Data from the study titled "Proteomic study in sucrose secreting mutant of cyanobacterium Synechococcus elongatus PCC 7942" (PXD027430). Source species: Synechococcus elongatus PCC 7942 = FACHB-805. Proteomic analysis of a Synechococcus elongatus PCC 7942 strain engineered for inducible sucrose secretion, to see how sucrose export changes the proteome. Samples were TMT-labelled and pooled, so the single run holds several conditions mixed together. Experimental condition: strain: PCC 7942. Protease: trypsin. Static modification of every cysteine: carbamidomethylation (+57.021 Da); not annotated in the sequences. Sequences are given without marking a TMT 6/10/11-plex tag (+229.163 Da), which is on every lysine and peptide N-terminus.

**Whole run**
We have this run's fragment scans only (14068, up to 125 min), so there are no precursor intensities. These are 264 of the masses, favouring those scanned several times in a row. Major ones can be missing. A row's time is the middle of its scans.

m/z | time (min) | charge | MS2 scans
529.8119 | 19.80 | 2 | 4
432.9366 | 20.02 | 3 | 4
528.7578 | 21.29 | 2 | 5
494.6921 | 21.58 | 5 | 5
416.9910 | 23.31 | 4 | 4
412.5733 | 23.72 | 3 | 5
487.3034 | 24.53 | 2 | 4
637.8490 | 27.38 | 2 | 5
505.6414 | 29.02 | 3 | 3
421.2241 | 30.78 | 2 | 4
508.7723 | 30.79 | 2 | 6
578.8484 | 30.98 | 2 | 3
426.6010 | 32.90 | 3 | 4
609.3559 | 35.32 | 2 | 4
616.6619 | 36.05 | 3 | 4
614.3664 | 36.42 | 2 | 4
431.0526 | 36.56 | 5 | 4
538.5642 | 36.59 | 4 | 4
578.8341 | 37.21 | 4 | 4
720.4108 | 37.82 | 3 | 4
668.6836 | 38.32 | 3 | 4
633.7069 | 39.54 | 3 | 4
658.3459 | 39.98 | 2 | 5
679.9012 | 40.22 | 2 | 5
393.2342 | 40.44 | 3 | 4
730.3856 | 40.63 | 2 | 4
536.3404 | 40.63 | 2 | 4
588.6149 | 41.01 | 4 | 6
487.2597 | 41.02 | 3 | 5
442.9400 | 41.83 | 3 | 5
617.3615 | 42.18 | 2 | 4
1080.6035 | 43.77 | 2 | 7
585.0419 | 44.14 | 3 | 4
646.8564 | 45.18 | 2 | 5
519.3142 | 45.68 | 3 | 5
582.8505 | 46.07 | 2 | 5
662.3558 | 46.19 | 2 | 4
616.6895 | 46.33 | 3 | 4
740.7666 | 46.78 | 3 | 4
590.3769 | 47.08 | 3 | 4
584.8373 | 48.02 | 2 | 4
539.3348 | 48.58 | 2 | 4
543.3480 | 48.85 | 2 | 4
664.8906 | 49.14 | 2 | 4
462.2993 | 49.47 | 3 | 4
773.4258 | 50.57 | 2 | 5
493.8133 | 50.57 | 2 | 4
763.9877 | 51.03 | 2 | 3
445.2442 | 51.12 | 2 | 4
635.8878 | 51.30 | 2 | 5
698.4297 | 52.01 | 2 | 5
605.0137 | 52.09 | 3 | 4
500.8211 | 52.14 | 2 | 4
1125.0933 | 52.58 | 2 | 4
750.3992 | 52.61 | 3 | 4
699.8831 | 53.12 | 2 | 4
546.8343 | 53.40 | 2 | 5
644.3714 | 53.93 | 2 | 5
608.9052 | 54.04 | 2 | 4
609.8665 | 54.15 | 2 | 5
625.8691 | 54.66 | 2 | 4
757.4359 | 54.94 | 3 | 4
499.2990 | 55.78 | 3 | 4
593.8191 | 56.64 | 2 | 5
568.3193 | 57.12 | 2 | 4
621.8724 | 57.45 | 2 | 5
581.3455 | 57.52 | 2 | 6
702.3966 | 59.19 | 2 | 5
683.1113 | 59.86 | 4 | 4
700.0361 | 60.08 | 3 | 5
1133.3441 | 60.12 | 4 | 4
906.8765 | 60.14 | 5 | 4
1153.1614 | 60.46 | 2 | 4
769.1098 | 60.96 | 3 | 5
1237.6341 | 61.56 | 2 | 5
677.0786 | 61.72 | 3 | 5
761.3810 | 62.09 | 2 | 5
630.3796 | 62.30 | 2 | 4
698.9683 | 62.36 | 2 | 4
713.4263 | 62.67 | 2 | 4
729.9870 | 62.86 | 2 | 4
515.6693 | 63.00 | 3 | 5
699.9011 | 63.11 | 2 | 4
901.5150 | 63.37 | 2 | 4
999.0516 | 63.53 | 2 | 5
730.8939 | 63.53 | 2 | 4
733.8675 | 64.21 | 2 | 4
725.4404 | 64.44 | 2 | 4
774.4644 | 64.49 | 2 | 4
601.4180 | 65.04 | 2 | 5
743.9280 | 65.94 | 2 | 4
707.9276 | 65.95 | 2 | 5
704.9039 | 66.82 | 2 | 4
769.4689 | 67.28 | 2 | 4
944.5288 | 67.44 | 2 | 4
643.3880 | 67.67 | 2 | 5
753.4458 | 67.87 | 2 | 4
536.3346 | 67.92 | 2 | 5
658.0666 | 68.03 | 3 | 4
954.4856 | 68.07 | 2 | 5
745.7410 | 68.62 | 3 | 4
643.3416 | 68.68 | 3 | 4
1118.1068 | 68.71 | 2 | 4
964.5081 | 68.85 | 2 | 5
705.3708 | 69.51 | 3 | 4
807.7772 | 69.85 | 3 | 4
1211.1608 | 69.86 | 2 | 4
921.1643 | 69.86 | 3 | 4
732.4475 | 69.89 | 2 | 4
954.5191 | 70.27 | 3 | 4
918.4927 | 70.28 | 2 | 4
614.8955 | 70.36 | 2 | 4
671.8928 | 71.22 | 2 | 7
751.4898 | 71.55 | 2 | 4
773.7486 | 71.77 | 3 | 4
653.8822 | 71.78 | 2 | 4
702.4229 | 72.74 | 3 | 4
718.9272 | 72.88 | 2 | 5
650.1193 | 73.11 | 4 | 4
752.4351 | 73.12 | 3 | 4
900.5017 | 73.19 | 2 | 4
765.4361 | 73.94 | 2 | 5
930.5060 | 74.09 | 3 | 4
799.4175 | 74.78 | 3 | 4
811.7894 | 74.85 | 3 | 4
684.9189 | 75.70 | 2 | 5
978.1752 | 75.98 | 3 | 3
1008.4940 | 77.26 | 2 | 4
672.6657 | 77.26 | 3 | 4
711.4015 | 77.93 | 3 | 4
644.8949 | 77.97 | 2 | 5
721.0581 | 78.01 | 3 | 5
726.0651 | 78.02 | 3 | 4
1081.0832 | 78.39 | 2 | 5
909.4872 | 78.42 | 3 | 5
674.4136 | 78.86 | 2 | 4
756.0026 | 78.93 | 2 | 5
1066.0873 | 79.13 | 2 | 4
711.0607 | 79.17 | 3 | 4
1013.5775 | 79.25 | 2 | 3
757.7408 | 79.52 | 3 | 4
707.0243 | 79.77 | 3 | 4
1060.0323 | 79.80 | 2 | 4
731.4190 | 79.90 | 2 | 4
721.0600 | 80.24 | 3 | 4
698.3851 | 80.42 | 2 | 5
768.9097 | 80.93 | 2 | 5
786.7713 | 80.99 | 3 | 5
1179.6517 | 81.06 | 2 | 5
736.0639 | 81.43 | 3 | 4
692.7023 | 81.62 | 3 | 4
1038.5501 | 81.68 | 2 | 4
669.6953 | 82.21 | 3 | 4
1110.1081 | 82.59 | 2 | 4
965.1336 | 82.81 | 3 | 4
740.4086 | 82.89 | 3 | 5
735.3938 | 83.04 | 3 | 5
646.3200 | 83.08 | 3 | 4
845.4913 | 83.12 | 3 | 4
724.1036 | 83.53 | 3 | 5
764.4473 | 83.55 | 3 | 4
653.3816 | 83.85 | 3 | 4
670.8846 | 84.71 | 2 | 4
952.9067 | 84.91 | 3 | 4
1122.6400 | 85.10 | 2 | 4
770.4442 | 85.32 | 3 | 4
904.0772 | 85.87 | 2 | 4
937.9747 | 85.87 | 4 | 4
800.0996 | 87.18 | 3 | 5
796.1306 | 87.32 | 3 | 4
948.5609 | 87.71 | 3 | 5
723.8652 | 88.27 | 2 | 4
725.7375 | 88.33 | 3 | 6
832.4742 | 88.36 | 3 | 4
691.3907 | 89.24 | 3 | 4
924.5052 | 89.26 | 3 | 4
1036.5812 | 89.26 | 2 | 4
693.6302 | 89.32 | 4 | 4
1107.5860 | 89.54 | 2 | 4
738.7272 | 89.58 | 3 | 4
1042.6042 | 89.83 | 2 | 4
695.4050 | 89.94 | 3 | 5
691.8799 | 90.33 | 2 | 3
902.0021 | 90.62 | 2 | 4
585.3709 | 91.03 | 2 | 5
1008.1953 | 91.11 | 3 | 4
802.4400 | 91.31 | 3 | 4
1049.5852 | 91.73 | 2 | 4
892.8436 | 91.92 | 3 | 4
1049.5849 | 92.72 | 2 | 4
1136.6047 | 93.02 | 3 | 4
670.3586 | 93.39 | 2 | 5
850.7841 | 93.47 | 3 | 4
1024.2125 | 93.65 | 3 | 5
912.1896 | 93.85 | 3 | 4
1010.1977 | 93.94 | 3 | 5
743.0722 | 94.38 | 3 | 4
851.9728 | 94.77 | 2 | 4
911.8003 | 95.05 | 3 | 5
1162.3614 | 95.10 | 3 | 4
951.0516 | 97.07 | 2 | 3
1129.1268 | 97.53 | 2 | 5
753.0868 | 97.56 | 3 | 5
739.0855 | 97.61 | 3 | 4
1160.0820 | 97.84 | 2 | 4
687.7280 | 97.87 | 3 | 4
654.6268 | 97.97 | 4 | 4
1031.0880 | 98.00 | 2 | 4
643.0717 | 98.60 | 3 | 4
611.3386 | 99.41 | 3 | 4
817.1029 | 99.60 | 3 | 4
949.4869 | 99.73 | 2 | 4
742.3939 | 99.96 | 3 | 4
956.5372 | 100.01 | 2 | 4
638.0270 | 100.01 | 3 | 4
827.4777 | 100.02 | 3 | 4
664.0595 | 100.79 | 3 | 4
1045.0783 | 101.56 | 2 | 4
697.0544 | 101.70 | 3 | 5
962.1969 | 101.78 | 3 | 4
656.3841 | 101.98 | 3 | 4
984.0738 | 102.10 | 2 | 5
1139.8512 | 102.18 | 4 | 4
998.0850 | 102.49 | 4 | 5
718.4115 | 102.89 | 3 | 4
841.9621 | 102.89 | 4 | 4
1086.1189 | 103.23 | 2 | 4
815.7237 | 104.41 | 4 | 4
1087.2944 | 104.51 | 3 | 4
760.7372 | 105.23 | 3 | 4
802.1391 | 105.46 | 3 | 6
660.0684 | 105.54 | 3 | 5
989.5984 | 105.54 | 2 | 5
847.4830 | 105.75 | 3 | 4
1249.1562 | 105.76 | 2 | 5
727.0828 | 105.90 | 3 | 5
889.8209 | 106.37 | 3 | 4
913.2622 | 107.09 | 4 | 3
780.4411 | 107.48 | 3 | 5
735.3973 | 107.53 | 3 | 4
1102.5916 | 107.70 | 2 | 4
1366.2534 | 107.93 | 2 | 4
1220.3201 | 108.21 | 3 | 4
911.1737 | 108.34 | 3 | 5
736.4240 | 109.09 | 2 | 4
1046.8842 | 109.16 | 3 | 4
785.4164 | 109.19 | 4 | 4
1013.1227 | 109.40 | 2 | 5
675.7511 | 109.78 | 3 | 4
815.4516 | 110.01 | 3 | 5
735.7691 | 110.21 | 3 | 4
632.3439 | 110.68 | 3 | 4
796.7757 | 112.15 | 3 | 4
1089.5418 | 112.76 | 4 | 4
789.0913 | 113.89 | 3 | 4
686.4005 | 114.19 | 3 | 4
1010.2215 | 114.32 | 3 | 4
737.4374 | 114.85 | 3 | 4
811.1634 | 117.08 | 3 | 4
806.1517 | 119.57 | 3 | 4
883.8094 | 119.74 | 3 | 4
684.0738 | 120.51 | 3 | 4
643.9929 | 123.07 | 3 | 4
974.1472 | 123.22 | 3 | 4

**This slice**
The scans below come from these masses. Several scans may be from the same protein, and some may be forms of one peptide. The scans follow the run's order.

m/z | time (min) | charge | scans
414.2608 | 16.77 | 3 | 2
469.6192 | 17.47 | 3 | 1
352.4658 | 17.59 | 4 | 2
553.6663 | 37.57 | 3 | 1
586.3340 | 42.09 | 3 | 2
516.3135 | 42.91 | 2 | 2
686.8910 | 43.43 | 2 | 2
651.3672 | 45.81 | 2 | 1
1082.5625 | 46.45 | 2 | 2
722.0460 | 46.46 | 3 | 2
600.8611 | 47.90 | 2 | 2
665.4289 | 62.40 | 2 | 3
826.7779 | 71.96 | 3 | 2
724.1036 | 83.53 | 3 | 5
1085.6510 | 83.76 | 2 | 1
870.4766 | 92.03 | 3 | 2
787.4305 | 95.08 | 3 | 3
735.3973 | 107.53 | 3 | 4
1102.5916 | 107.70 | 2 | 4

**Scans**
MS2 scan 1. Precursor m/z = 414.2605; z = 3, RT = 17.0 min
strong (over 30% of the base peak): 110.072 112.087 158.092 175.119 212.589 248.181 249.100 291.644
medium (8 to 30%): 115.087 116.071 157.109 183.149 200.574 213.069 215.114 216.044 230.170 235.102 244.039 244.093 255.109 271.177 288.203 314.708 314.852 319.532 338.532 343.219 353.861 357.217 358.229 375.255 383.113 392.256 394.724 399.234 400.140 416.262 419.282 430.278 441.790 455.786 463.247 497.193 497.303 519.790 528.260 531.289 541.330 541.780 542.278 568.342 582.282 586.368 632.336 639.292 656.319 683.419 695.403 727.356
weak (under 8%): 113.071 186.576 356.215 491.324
Best hit: TARPGVVVGR (0.99)
Ions assigned:
- R-NH3 immonium, 112.087
- y1-H2O, 157.109
- y1-NH3, 158.092
- y1, 175.119
- y2-NH3, 215.114
- tag ion, 230.170
- y4, 430.278
- b7(2+), 455.786
- b3-NH3, 541.330
- y6, 586.368
- y7, 683.419
- b5-NH3, 695.403

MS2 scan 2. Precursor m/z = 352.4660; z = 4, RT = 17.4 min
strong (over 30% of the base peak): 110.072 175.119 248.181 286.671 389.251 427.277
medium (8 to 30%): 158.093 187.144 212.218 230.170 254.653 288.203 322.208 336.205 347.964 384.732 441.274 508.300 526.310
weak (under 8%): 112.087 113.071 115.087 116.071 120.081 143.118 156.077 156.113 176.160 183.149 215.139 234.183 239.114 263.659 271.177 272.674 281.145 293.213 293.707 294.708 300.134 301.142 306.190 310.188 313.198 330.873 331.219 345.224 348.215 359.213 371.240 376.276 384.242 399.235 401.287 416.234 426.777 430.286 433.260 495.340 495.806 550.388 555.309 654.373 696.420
Best hit: EGRVPLHTLR (0.99)
Ions assigned:
- H immonium, 110.072
- R-NH3 immonium, 112.087
- y1-NH3, 158.093
- y1, 175.119
- internal TL-CO, 187.144
- internal TL, 215.139
- tag ion, 230.170
- internal HT, 239.114
- y4-H2O(2+), 254.653
- y4(2+), 263.659
- y2-NH3, 271.177
- b3(2+), 286.671
- y2, 288.203
- internal GRV, 313.198
- a1, 331.219
- b4(2+), 336.205
- parent-H2O(4+), 347.964
- parent-H2O(4+) isotope, 348.215
- b1, 359.213
- y3-H2O, 371.240
- b5(2+), 384.732
- y3, 389.251
- b2, 416.234
- b6(2+), 441.274
- y4-H2O, 508.300
- y4, 526.310
- b3-NH3, 555.309
- b4-NH3, 654.373

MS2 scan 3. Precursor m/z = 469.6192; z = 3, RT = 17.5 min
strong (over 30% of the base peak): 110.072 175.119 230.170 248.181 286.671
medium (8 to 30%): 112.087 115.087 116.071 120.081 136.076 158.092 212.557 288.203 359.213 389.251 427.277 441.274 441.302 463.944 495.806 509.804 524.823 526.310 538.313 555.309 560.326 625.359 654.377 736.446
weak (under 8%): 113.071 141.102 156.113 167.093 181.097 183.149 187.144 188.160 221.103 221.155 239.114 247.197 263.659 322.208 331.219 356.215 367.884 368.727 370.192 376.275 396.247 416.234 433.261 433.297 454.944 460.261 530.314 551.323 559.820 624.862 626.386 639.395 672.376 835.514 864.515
The same neutral mass as scan 2, at another charge and at about the same time. The peaks in common include that scan's b2, b3(2+), b6(2+), y1, y2, y3, y4 and y4(2+).
Best hit: EGRVPLHTLR (0.99)
Ions assigned:
- H immonium, 110.072
- R-NH3 immonium, 112.087
- y1-NH3, 158.092
- y1, 175.119
- internal HT-H2O, 221.103
- tag ion, 230.170
- internal HT, 239.114
- y4(2+), 263.659
- b3(2+), 286.671
- y2, 288.203
- a1, 331.219
- b1, 359.213
- y6(2+), 368.727
- y3, 389.251
- b2, 416.234
- b6(2+), 441.274
- parent-NH3(3+), 463.944
- b7(2+), 509.804
- y9(2+), 524.823
- y4, 526.310
- b8-H2O(2+), 551.323
- b3-NH3, 555.309
- b8(2+), 560.326
- y5, 639.395
- b4-NH3, 654.377
- y6, 736.446
- y7, 835.514
- b6-NH3, 864.515

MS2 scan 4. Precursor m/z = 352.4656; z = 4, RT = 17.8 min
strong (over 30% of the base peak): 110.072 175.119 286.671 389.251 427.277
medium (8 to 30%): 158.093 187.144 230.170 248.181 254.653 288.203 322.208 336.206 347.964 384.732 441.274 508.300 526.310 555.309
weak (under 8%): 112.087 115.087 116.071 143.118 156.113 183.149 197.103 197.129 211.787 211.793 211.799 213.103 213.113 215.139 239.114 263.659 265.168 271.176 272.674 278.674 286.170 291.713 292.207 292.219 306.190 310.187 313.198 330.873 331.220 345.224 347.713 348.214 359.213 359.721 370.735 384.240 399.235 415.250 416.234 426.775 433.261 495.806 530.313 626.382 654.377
The same precursor as scan 2 and at about the same time. Shared peaks include scan 2's b4(2+), b5(2+), b6(2+), y1, y2, y3, y4 and y4(2+).
Best hit: EGRVPLHTLR (0.99)
Ions assigned:
- H immonium, 110.072
- R-NH3 immonium, 112.087
- y1-NH3, 158.093
- y1, 175.119
- internal TL-CO, 187.144
- internal VP, 197.129
- internal TL, 215.139
- tag ion, 230.170
- internal HT, 239.114
- y4-H2O(2+), 254.653
- y4(2+), 263.659
- y2-NH3, 271.176
- b3(2+), 286.671
- y2, 288.203
- internal GRV, 313.198
- a1, 331.220
- b4(2+), 336.206
- parent-H2O(4+), 347.964
- parent-H2O(4+) isotope, 348.214
- b1, 359.213
- y6-H2O(2+), 359.721
- b5(2+), 384.732
- y3, 389.251
- b2, 416.234
- b6(2+), 441.274
- y4-H2O, 508.300
- y4, 526.310
- b3-NH3, 555.309
- b4-NH3, 654.377

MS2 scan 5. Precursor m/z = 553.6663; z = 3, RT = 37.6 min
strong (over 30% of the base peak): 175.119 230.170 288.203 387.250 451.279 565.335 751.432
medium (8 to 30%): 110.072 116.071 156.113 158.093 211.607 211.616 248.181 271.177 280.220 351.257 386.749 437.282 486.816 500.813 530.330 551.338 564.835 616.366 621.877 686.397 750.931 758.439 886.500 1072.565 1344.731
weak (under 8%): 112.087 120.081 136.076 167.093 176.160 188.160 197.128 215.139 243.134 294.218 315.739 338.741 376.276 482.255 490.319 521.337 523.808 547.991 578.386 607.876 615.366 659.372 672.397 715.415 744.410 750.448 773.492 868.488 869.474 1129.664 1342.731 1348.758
Best hit: KADQVELEIR (0.99)
Ions assigned:
- R-NH3 immonium, 112.087
- y1-NH3, 158.093
- y1, 175.119
- internal EL-CO, 215.139
- tag ion, 230.170
- internal EL, 243.134
- y2-NH3, 271.177
- y2, 288.203
- b1(2+), 294.218
- b3(2+), 387.250
- b4(2+), 451.279
- b5(2+), 500.813
- y4, 530.330
- parent-NH3(3+), 547.991
- b6(2+), 565.335
- b7(2+), 621.877
- y5, 659.372
- b8(2+), 686.397
- y6, 758.439
- b3, 773.492
- y7-H2O, 868.488
- y7-NH3, 869.474
- y7, 886.500
- y9, 1072.565
- b6, 1129.664

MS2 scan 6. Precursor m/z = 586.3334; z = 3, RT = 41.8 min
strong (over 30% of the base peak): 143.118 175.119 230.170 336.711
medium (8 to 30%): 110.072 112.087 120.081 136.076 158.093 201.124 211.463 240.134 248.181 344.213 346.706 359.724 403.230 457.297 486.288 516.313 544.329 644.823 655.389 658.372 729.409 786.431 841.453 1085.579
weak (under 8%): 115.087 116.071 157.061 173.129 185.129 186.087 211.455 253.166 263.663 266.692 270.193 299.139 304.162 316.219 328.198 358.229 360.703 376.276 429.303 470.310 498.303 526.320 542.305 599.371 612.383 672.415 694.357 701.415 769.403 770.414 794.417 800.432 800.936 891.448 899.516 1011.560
Best hit: NLSNAGIADIRVER (0.99)
Ions assigned:
- R-NH3 immonium, 112.087
- y1-NH3, 158.093
- internal LS-CO, 173.129
- y1, 175.119
- internal IA, 185.129
- internal NA, 186.087
- internal LS, 201.124
- tag ion, 230.170
- internal IR, 270.193
- y2, 304.162
- a1, 316.219
- y5-NH3(2+), 328.198
- y5(2+), 336.711
- b1, 344.213
- y3, 403.230
- a2, 429.303
- b2, 457.297
- y8(2+), 486.288
- internal IRVE, 498.303
- b3-H2O, 526.320
- y4-NH3, 542.305
- b3, 544.329
- y5-NH3, 655.389
- b4, 658.372
- y5, 672.415
- a5, 701.415
- b5, 729.409
- b6-NH3, 769.403
- y6-NH3, 770.414
- b6, 786.431
- y7-NH3, 841.453
- b7, 899.516
- y9-NH3, 1011.560
- b9, 1085.579

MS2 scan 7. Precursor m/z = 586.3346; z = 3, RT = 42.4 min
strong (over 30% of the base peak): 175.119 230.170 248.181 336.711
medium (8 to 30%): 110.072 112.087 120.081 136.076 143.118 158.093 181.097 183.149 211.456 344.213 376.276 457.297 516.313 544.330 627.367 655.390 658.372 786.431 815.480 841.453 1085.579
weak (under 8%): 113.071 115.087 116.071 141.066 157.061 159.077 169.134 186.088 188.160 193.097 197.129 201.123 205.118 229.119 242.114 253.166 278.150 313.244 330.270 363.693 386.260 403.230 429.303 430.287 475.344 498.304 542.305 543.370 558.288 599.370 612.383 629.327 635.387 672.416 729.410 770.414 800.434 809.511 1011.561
Same precursor as scan 6. Recurring here: scan 6's b4, b5, b6, b9, y1, y3, y5 and y5(2+).
Best hit: NLSNAGIADIRVER (0.99)
Ions assigned:
- R-NH3 immonium, 112.087
- y1-NH3, 158.093
- y1, 175.119
- internal NA, 186.088
- internal LS, 201.123
- internal DI, 229.119
- tag ion, 230.170
- y5(2+), 336.711
- b1, 344.213
- y3, 403.230
- a2, 429.303
- b2, 457.297
- internal IRVE, 498.304
- y4-NH3, 542.305
- b3, 544.330
- y5-NH3, 655.390
- b4, 658.372
- y5, 672.416
- b5, 729.410
- y6-NH3, 770.414
- b6, 786.431
- y7-NH3, 841.453
- y9-NH3, 1011.561
- b9, 1085.579

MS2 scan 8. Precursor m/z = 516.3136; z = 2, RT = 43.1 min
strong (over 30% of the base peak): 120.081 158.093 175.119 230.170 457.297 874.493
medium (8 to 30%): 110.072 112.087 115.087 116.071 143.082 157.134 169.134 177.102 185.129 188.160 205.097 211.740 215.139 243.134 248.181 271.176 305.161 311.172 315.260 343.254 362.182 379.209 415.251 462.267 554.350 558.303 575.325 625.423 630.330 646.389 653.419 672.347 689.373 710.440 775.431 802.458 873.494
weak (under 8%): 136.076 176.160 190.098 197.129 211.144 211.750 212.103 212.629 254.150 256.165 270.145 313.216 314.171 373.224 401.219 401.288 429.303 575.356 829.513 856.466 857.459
Best hit: INPVGFR (0.99)
Ions assigned:
- R-NH3 immonium, 112.087
- F immonium, 120.081
- y1-NH3, 158.093
- internal PV-CO, 169.134
- y1, 175.119
- internal GF-CO, 177.102
- internal PV, 197.129
- internal GF, 205.097
- internal NP, 212.103
- tag ion, 230.170
- internal PVG, 254.150
- y2-NH3, 305.161
- internal NPV, 311.172
- a1, 315.260
- b1, 343.254
- y3-NH3, 362.182
- y3, 379.209
- internal PVGF, 401.219
- a2, 429.303
- b2, 457.297
- b3, 554.350
- y5-NH3, 558.303
- y5, 575.325
- a4, 625.423
- b4, 653.419
- y6-NH3, 672.347
- y6, 689.373
- b5, 710.440

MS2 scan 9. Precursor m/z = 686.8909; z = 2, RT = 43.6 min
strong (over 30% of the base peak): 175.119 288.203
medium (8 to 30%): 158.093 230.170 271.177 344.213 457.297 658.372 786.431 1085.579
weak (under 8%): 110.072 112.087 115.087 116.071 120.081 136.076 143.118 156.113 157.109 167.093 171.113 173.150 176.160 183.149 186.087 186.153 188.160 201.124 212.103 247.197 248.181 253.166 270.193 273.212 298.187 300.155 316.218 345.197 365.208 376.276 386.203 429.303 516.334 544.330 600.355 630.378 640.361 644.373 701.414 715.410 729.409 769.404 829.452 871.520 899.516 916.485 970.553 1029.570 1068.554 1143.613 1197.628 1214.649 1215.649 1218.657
Compared with scan 6, the neutral mass is about 384.21 Da lighter. The peaks in common include that scan's b2, b3, b4, b5, b6, b7, b9 and y1. Shifted by that mass: scan 6's y5 to 288.203 (y2 here).
Best hit: NLSNAGIADIR (0.99)
Ions assigned:
- R-NH3 immonium, 112.087
- internal GI-CO, 143.118
- y1-H2O, 157.109
- y1-NH3, 158.093
- internal GI, 171.113
- y1, 175.119
- internal NA, 186.087
- internal LS, 201.124
- tag ion, 230.170
- y2-H2O, 270.193
- y2-NH3, 271.177
- y2, 288.203
- internal IAD, 300.155
- a1, 316.218
- b1, 344.213
- y3-NH3, 386.203
- a2, 429.303
- b2, 457.297
- a3, 516.334
- b3, 544.330
- a4, 630.378
- b4-H2O, 640.361
- y6, 644.373
- b4, 658.372
- a5, 701.414
- y7, 715.410
- b5, 729.409
- b6-NH3, 769.404
- b6, 786.431
- y8, 829.452
- a7, 871.520
- b7, 899.516
- y9, 916.485
- b8, 970.553
- y10, 1029.570
- b9-NH3, 1068.554
- b9, 1085.579

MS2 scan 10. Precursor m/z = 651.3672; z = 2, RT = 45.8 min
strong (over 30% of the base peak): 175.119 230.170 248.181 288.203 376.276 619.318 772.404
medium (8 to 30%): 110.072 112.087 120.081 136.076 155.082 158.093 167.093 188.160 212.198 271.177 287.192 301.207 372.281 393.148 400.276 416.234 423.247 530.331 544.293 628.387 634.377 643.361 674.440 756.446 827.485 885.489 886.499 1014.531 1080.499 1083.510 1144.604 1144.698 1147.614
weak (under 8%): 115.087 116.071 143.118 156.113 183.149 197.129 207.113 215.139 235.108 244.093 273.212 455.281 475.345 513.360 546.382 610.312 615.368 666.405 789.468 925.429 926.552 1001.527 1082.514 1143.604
Relative to scan 5, this peptide measures about 357.26 Da lighter. Recurring here: that scan's y1, y2, y4 and y7. Moved by the same mass: scan 5's b3 to 416.234 (b2 here), b6 to 772.404 (b5 here).
Best hit: ADQVELEIR (0.99)
Ions assigned:
- R-NH3 immonium, 112.087
- y1-NH3, 158.093
- y1, 175.119
- tag ion, 230.170
- y2-NH3, 271.177
- a1, 273.212
- y2, 288.203
- b1, 301.207
- b2, 416.234
- y4, 530.331
- b3, 544.293
- a4, 615.368
- b4, 643.361
- b5, 772.404
- b6, 885.489
- y7, 886.499
- y8, 1001.527
- b7, 1014.531
Further peaks fit a co-eluting peptide: GLIDQAVK (2+, m/z 651.41): y1 376.276, b2 400.276, y2 475.345, b3 513.360, y3 546.382, b4 628.387, y4 674.440, b5 756.446, y5 789.468, b6 827.485, b7 926.552

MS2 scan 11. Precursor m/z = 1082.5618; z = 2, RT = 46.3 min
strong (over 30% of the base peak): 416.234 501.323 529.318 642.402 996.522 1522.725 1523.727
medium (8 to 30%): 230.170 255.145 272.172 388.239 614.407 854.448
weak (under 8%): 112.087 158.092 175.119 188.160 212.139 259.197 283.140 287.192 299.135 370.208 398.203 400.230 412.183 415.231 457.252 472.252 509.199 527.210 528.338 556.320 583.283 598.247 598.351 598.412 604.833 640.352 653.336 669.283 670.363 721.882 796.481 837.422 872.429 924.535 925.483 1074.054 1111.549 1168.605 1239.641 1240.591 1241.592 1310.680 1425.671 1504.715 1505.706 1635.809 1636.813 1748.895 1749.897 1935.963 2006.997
Best hit: GEIIPGQEDAAPSNVGQPR (0.99)
Ions assigned:
- R-NH3 immonium, 112.087
- y1-NH3, 158.092
- y1, 175.119
- tag ion, 230.170
- y2-NH3, 255.145
- a1, 259.197
- y2, 272.172
- internal PGQ, 283.140
- b1, 287.192
- internal PSN, 299.135
- a2, 388.239
- internal PSNV, 398.203
- y3, 400.230
- internal PGQE, 412.183
- b2, 416.234
- y4, 457.252
- a3, 501.323
- internal PGQED, 527.210
- b3, 529.318
- y5, 556.320
- internal PSNVGQ, 583.283
- internal PGQEDA, 598.247
- a4, 614.407
- b4, 642.402
- y6-NH3, 653.336
- y6, 670.363
- b6, 796.481
- y8-NH3, 837.422
- y8, 854.448
- b7, 924.535
- y9, 925.483
- y10, 996.522
- parent-NH3(2+), 1074.054
- y11, 1111.549
- b9, 1168.605
- b10, 1239.641
- y12, 1240.591
- y12 isotope, 1241.592
- b11, 1310.680
- y14, 1425.671
- y15-H2O, 1504.715
- y15-NH3, 1505.706
- y15, 1522.725
- y15 isotope, 1523.727
- y16, 1635.809
- y16 isotope, 1636.813
- y17, 1748.895
- y17 isotope, 1749.897

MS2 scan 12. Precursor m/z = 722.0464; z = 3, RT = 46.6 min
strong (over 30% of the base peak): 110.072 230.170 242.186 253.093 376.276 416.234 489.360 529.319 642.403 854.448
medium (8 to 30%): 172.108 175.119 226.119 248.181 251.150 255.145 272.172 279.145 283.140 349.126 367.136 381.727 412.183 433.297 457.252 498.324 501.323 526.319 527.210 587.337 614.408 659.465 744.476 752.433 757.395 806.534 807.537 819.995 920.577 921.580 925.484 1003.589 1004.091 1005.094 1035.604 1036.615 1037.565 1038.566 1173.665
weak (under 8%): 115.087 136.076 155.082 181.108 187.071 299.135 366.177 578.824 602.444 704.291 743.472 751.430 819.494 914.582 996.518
Same neutral mass as scan 11, at another charge and at about the same time. Shared peaks include scan 11's b3, b4, y1, y2, y4, y8, y9 and y10.
Best hit: GEIIPGQEDAAPSNVGQPR (0.99)
Ions assigned:
- y1, 175.119
- tag ion, 230.170
- y2-NH3, 255.145
- y2, 272.172
- internal PGQ, 283.140
- internal PSN, 299.135
- internal PGQE, 412.183
- b2, 416.234
- y4, 457.252
- a3, 501.323
- internal PGQED, 527.210
- b3, 529.319
- a4, 614.408
- b4, 642.403
- y7, 757.395
- y8, 854.448
- y9, 925.484
- y10, 996.518

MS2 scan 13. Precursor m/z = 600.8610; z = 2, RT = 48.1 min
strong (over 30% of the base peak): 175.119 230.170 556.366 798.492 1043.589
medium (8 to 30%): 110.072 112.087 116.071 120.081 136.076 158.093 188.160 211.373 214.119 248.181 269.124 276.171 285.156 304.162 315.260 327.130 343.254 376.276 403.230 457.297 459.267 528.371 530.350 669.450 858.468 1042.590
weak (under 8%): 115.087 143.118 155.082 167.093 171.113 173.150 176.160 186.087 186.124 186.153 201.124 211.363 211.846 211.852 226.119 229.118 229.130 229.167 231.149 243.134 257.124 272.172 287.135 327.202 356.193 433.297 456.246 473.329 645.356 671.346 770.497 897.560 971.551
Best hit: INVIEVER (0.99)
Ions assigned:
- R-NH3 immonium, 112.087
- y1-NH3, 158.093
- y1, 175.119
- tag ion, 230.170
- y2-NH3, 287.135
- y2, 304.162
- a1, 315.260
- internal NVI, 327.202
- b1, 343.254
- y3, 403.230
- internal NVIE, 456.246
- b2, 457.297
- a3, 528.371
- b3, 556.366
- y5, 645.356
- b4, 669.450
- a5, 770.497
- b5, 798.492
- y7, 858.468
- b6, 897.560

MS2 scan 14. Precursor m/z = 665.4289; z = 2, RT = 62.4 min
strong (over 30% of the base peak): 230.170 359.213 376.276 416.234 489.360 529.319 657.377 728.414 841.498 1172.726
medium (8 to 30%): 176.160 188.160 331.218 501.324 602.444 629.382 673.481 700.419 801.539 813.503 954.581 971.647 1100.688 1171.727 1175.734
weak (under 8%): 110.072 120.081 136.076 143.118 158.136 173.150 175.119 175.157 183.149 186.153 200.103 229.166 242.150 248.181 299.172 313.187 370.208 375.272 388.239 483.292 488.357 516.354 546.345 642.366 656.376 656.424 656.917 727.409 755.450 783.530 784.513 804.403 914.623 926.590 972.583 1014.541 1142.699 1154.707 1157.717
Best hit: EGLQALLK (0.99)
Ions assigned:
- internal QA, 200.103
- tag ion, 230.170
- internal LQ, 242.150
- internal GLQ, 299.172
- internal LQA, 313.187
- a1, 331.218
- b1, 359.213
- internal GLQA, 370.208
- y1, 376.276
- a2, 388.239
- b2, 416.234
- y2, 489.360
- a3, 501.324
- b3, 529.319
- y3, 602.444
- a4, 629.382
- parent-H2O(2+), 656.424
- parent-NH3(2+), 656.917
- b4, 657.377
- y4, 673.481
- a5, 700.419
- b5, 728.414
- y5-NH3, 784.513
- y5, 801.539
- a6, 813.503
- b6, 841.498
- y6, 914.623
- a7, 926.590
- b7, 954.581
- y7, 971.647

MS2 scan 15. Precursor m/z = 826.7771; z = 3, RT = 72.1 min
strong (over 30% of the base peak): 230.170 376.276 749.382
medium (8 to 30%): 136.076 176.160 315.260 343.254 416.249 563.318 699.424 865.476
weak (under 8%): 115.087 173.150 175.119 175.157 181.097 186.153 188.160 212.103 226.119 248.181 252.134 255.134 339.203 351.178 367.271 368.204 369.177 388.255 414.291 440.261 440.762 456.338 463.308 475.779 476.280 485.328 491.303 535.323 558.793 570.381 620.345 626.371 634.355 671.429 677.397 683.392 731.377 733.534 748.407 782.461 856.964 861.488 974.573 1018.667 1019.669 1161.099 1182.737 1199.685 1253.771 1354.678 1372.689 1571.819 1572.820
Best hit: WFADPNRYPQLLQEDK (0.99)
Ions assigned:
- Y immonium, 136.076
- tag ion, 230.170
- internal PQL, 339.203
- internal PNR, 368.204
- y1, 376.276
- a1, 388.255
- b1, 416.249
- y2, 491.303
- a2, 535.323
- b7(2+), 558.793
- b2, 563.318
- y3, 620.345
- b3, 634.355
- b4-H2O, 731.377
- y4, 748.407
- b4, 749.382
- b12-H2O(2+), 856.964
- y5, 861.488
- y12(2+), 865.476
- y6, 974.573
- y8, 1199.685

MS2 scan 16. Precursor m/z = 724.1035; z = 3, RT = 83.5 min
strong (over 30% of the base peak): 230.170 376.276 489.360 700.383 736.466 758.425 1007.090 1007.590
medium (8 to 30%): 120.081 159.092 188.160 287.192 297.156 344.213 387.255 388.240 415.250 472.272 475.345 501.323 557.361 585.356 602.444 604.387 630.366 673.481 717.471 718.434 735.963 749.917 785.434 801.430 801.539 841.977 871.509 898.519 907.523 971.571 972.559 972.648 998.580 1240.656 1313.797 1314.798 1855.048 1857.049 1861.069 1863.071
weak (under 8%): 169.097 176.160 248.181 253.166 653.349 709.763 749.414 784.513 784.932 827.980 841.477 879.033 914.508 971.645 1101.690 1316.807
Relative to scan 14, the neutral mass is about 840.45 Da heavier. Shared peaks include scan 14's y1, y2, y3, y4, y5 and y7.
Best hit: GGAGIDTLREGLQALLK (0.99)
Ions assigned:
- tag ion, 230.170
- b1, 287.192
- b2, 344.213
- y1, 376.276
- a3, 387.255
- b3, 415.250
- b4, 472.272
- y2, 489.360
- a5, 557.361
- b5, 585.356
- y3, 602.444
- y4, 673.481
- b6, 700.383
- parent-NH3(3+), 718.434
- y11(2+), 735.963
- b13(2+), 749.414
- y5-NH3, 784.513
- b14(2+), 784.932
- b7, 801.430
- y5, 801.539
- b15(2+), 841.477
- b8, 914.508
- y7, 971.645
- y7 isotope, 972.648

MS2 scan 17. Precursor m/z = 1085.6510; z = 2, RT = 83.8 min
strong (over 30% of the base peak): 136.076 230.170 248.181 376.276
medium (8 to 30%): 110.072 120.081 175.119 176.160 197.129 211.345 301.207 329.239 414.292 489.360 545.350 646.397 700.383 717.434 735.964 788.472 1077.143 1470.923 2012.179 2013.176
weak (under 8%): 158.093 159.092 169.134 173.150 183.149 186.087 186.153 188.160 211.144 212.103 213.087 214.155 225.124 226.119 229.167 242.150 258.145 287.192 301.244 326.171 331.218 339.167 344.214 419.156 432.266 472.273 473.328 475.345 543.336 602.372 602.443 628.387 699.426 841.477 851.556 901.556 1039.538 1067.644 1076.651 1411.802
The same neutral mass as scan 16, in a different charge state and at about the same time. Recurring here: scan 16's b2, b4, b6, b15(2+), y1, y2, y3 and y11(2+).
Best hit: GGAGIDTLREGLQALLK (0.90)
Ions assigned:
- internal GAG, 186.087
- tag ion, 230.170
- internal AGI, 242.150
- b1, 287.192
- b2, 344.214
- y1, 376.276
- b4, 472.273
- y2, 489.360
- y3, 602.443
- b6, 700.383
- y11(2+), 735.964
- b15(2+), 841.477
- parent-H2O(2+), 1076.651
- parent-NH3(2+), 1077.143
- y11, 1470.923

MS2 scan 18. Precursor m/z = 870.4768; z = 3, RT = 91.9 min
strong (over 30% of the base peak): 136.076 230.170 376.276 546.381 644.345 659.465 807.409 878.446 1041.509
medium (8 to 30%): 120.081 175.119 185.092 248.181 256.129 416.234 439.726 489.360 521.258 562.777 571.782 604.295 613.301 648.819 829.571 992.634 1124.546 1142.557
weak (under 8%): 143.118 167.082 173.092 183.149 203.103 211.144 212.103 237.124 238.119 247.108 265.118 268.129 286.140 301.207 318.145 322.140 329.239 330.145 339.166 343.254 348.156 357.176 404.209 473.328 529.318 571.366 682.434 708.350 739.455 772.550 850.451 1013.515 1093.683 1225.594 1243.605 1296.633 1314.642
Best hit: ADIDYAYTTATTTYGILGIK (0.99)
Ions assigned:
- Y immonium, 136.076
- internal TA, 173.092
- internal TT-H2O, 185.092
- internal TT, 203.103
- tag ion, 230.170
- internal YT-CO, 237.124
- internal YT-H2O, 247.108
- internal YT, 265.118
- b1, 301.207
- internal TYG, 322.140
- y1, 376.276
- b2, 416.234
- y2, 489.360
- b3, 529.318
- y3, 546.381
- b4, 644.345
- y4, 659.465
- y5, 772.550
- b5, 807.409
- y6, 829.571
- a6, 850.451
- b6, 878.446
- y7, 992.634
- a7, 1013.515
- b7, 1041.509
- y8, 1093.683
- b8-H2O, 1124.546
- b8, 1142.557
- b9-H2O, 1225.594
- b9, 1243.605
- b10-H2O, 1296.633
- b10, 1314.642

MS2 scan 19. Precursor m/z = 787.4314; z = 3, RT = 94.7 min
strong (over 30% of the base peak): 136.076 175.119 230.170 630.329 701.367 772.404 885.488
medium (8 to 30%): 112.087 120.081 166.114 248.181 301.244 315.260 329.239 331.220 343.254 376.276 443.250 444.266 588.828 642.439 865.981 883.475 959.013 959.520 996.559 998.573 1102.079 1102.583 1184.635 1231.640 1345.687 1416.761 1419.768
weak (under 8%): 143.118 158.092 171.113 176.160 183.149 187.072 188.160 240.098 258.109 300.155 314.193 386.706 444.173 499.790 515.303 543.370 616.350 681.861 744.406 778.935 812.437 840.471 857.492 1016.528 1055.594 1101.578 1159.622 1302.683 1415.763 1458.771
Best hit: VDADAALLGEYIAQQLERR (0.99)
Ions assigned:
- R-NH3 immonium, 112.087
- Y immonium, 136.076
- internal LG-CO, 143.118
- y1-NH3, 158.092
- y2(2+), 166.114
- internal LG, 171.113
- y1, 175.119
- internal DA, 187.072
- tag ion, 230.170
- internal ADA, 258.109
- internal LGE, 300.155
- a1, 301.244
- y2-NH3, 314.193
- b1, 329.239
- y2, 331.220
- b2, 444.266
- b3, 515.303
- y9(2+), 588.828
- b4, 630.329
- y11(2+), 681.861
- b5, 701.367
- a6, 744.406
- b6, 772.404
- y6-NH3, 812.437
- a7, 857.492
- y15(2+), 865.981
- y7-NH3, 883.475
- b7, 885.488
- y17(2+), 959.013
- y17(2+) isotope, 959.520
- y8-NH3, 996.559
- b8, 998.573
- y18(2+), 1016.528
- b9, 1055.594
- y9-NH3, 1159.622
- b10, 1184.635
- y11-NH3, 1345.687
- y12-NH3, 1458.771

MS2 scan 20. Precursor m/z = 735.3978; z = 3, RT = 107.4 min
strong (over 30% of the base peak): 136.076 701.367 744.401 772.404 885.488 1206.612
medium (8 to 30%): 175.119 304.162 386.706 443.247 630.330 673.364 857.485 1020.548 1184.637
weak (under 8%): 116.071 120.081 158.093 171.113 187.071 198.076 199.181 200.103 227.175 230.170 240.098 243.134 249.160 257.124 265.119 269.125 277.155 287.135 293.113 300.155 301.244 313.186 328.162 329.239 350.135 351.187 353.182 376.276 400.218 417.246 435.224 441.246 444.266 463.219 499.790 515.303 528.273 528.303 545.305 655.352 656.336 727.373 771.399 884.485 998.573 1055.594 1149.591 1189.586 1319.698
Compared with scan 19, the neutral mass is about 156.10 Da lighter. Recurring here: that scan's b4, b5, b6, b7, b8, b9, b10 and y1.
Best hit: VDADAALLGEYIAQQLER (0.99)
Ions assigned:
- Y immonium, 136.076
- y1-NH3, 158.093
- internal LG, 171.113
- y1, 175.119
- internal DA, 187.071
- internal LL-CO, 199.181
- internal AQ, 200.103
- internal LL, 227.175
- tag ion, 230.170
- internal LE, 243.134
- internal YI-CO, 249.160
- internal QQ, 257.124
- internal EY-CO, 265.119
- internal YI, 277.155
- y2-NH3, 287.135
- internal EY, 293.113
- internal LGE, 300.155
- a1, 301.244
- y2, 304.162
- internal IAQ, 313.186
- internal AQQ, 328.162
- b1, 329.239
- internal GEY, 350.135
- y3-NH3, 400.218
- y3, 417.246
- internal IAQQ, 441.246
- b2, 444.266
- internal LGEY, 463.219
- b3, 515.303
- y4-NH3, 528.273
- y4, 545.305
- b4, 630.330
- y5-H2O, 655.352
- y5-NH3, 656.336
- y5, 673.364
- b5, 701.367
- y6-NH3, 727.373
- y6, 744.401
- b6, 772.404
- y7, 857.485
- b7, 885.488
- b8, 998.573
- y8, 1020.548
- b9, 1055.594
- y9, 1149.591
- b10, 1184.637
- y10-NH3, 1189.586
- y10, 1206.612
- y11, 1319.698

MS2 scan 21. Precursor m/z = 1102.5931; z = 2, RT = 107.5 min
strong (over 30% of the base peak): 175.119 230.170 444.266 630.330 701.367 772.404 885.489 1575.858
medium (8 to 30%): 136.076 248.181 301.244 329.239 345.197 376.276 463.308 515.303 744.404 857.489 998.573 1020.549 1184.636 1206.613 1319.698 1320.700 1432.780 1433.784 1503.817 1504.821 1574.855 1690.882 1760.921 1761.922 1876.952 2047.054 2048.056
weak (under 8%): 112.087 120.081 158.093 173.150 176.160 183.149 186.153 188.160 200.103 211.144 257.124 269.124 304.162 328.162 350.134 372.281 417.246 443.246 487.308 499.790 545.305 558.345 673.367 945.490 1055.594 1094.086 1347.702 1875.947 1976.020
The same neutral mass as scan 20, at another charge and at about the same time. The peaks in common include that scan's y3, y4, y5, y6, y7, y8, y10 and y11.
Best hit: VDADAALLGEYIAQQLER (0.99)
Ions assigned:
- R-NH3 immonium, 112.087
- Y immonium, 136.076
- y1-NH3, 158.093
- y1, 175.119
- internal AQ, 200.103
- tag ion, 230.170
- internal QQ, 257.124
- a1, 301.244
- y2, 304.162
- internal AQQ, 328.162
- b1, 329.239
- internal GEY, 350.134
- y3, 417.246
- b2, 444.266
- a3, 487.308
- b3, 515.303
- y4, 545.305
- b4, 630.330
- y5, 673.367
- b5, 701.367
- y6, 744.404
- b6, 772.404
- y7, 857.489
- b7, 885.489
- b8, 998.573
- y8, 1020.549
- b9, 1055.594
- parent-NH3(2+), 1094.086
- b10, 1184.636
- y10, 1206.613
- y11, 1319.698
- y11 isotope, 1320.700
- b11, 1347.702
- y12, 1432.780
- y12 isotope, 1433.784
- y13, 1503.817
- y13 isotope, 1504.821
- y14, 1574.855
- y14 isotope, 1575.858
- y16, 1760.921
- y17, 1875.947

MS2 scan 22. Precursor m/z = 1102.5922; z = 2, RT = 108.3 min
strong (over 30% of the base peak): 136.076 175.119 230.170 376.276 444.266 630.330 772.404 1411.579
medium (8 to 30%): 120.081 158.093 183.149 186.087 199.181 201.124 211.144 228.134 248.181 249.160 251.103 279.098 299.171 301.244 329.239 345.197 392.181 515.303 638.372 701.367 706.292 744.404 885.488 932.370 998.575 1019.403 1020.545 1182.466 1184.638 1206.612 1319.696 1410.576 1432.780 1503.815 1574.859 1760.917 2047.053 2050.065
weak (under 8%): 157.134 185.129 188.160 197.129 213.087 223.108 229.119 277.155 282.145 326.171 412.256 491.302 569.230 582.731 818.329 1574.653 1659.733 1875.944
Same neutral mass as scan 20, in a different charge state. Shared peaks include that scan's b7, b8, b10, y1, y6, y8, y10 and y11.
Best hit: VDADAALLGEYIAQQLER (0.99)
Ions assigned:
- Y immonium, 136.076
- internal AL-CO, 157.134
- y1-NH3, 158.093
- y1, 175.119
- internal AL, 185.129
- tag ion, 230.170
- internal YI-CO, 249.160
- internal YI, 277.155
- a1, 301.244
- b1, 329.239
- b2, 444.266
- b3, 515.303
- b4, 630.330
- b5, 701.367
- y6, 744.404
- b6, 772.404
- b7, 885.488
- b8, 998.575
- y8, 1020.545
- b10, 1184.638
- y10, 1206.612
- y11, 1319.696
- y12, 1432.780
- y13, 1503.815
- y14, 1574.859
- y16, 1760.917
- y17, 1875.944

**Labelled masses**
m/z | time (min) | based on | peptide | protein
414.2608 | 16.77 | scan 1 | TARPGVVVGR | rpsC
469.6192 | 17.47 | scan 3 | EGRVPLHTLR | rpsC
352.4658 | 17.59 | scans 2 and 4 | EGRVPLHTLR | rpsC
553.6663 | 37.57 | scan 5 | KADQVELEIR | rpsC
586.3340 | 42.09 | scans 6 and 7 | NLSNAGIADIRVER | rpsC
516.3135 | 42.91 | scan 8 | INPVGFR | rpsC
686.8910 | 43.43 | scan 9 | NLSNAGIADIR | rpsC
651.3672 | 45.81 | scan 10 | ADQVELEIR | rpsC
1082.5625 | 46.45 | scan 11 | GEIIPGQEDAAPSNVGQPR | rpsC
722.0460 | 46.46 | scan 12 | GEIIPGQEDAAPSNVGQPR | rpsC
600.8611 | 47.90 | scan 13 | INVIEVER | rpsC
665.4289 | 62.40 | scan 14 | EGLQALLK | rpsC
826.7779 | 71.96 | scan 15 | WFADPNRYPQLLQEDK | rpsC
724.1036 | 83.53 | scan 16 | GGAGIDTLREGLQALLK | rpsC
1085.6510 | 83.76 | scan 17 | GGAGIDTLREGLQALLK | rpsC
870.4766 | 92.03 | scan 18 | ADIDYAYTTATTTYGILGIK | rpsC
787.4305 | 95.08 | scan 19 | VDADAALLGEYIAQQLERR | rpsC
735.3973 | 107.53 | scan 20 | VDADAALLGEYIAQQLER | rpsC
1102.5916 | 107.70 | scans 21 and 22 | VDADAALLGEYIAQQLER | rpsC

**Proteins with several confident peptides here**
- Scans 1, 2, 3, 4, 5, 6, 7, 8, 9, 10, 11, 12, 13, 14, 15, 16, 17, 18, 19, 20, 21 and 22: 15 peptides of Small ribosomal subunit protein uS3 (rpsC, Q31L13). These scans cover residues 5-11, 22-37, 46-96, 104-130, 173-202 and 208-226 of its 244 residues.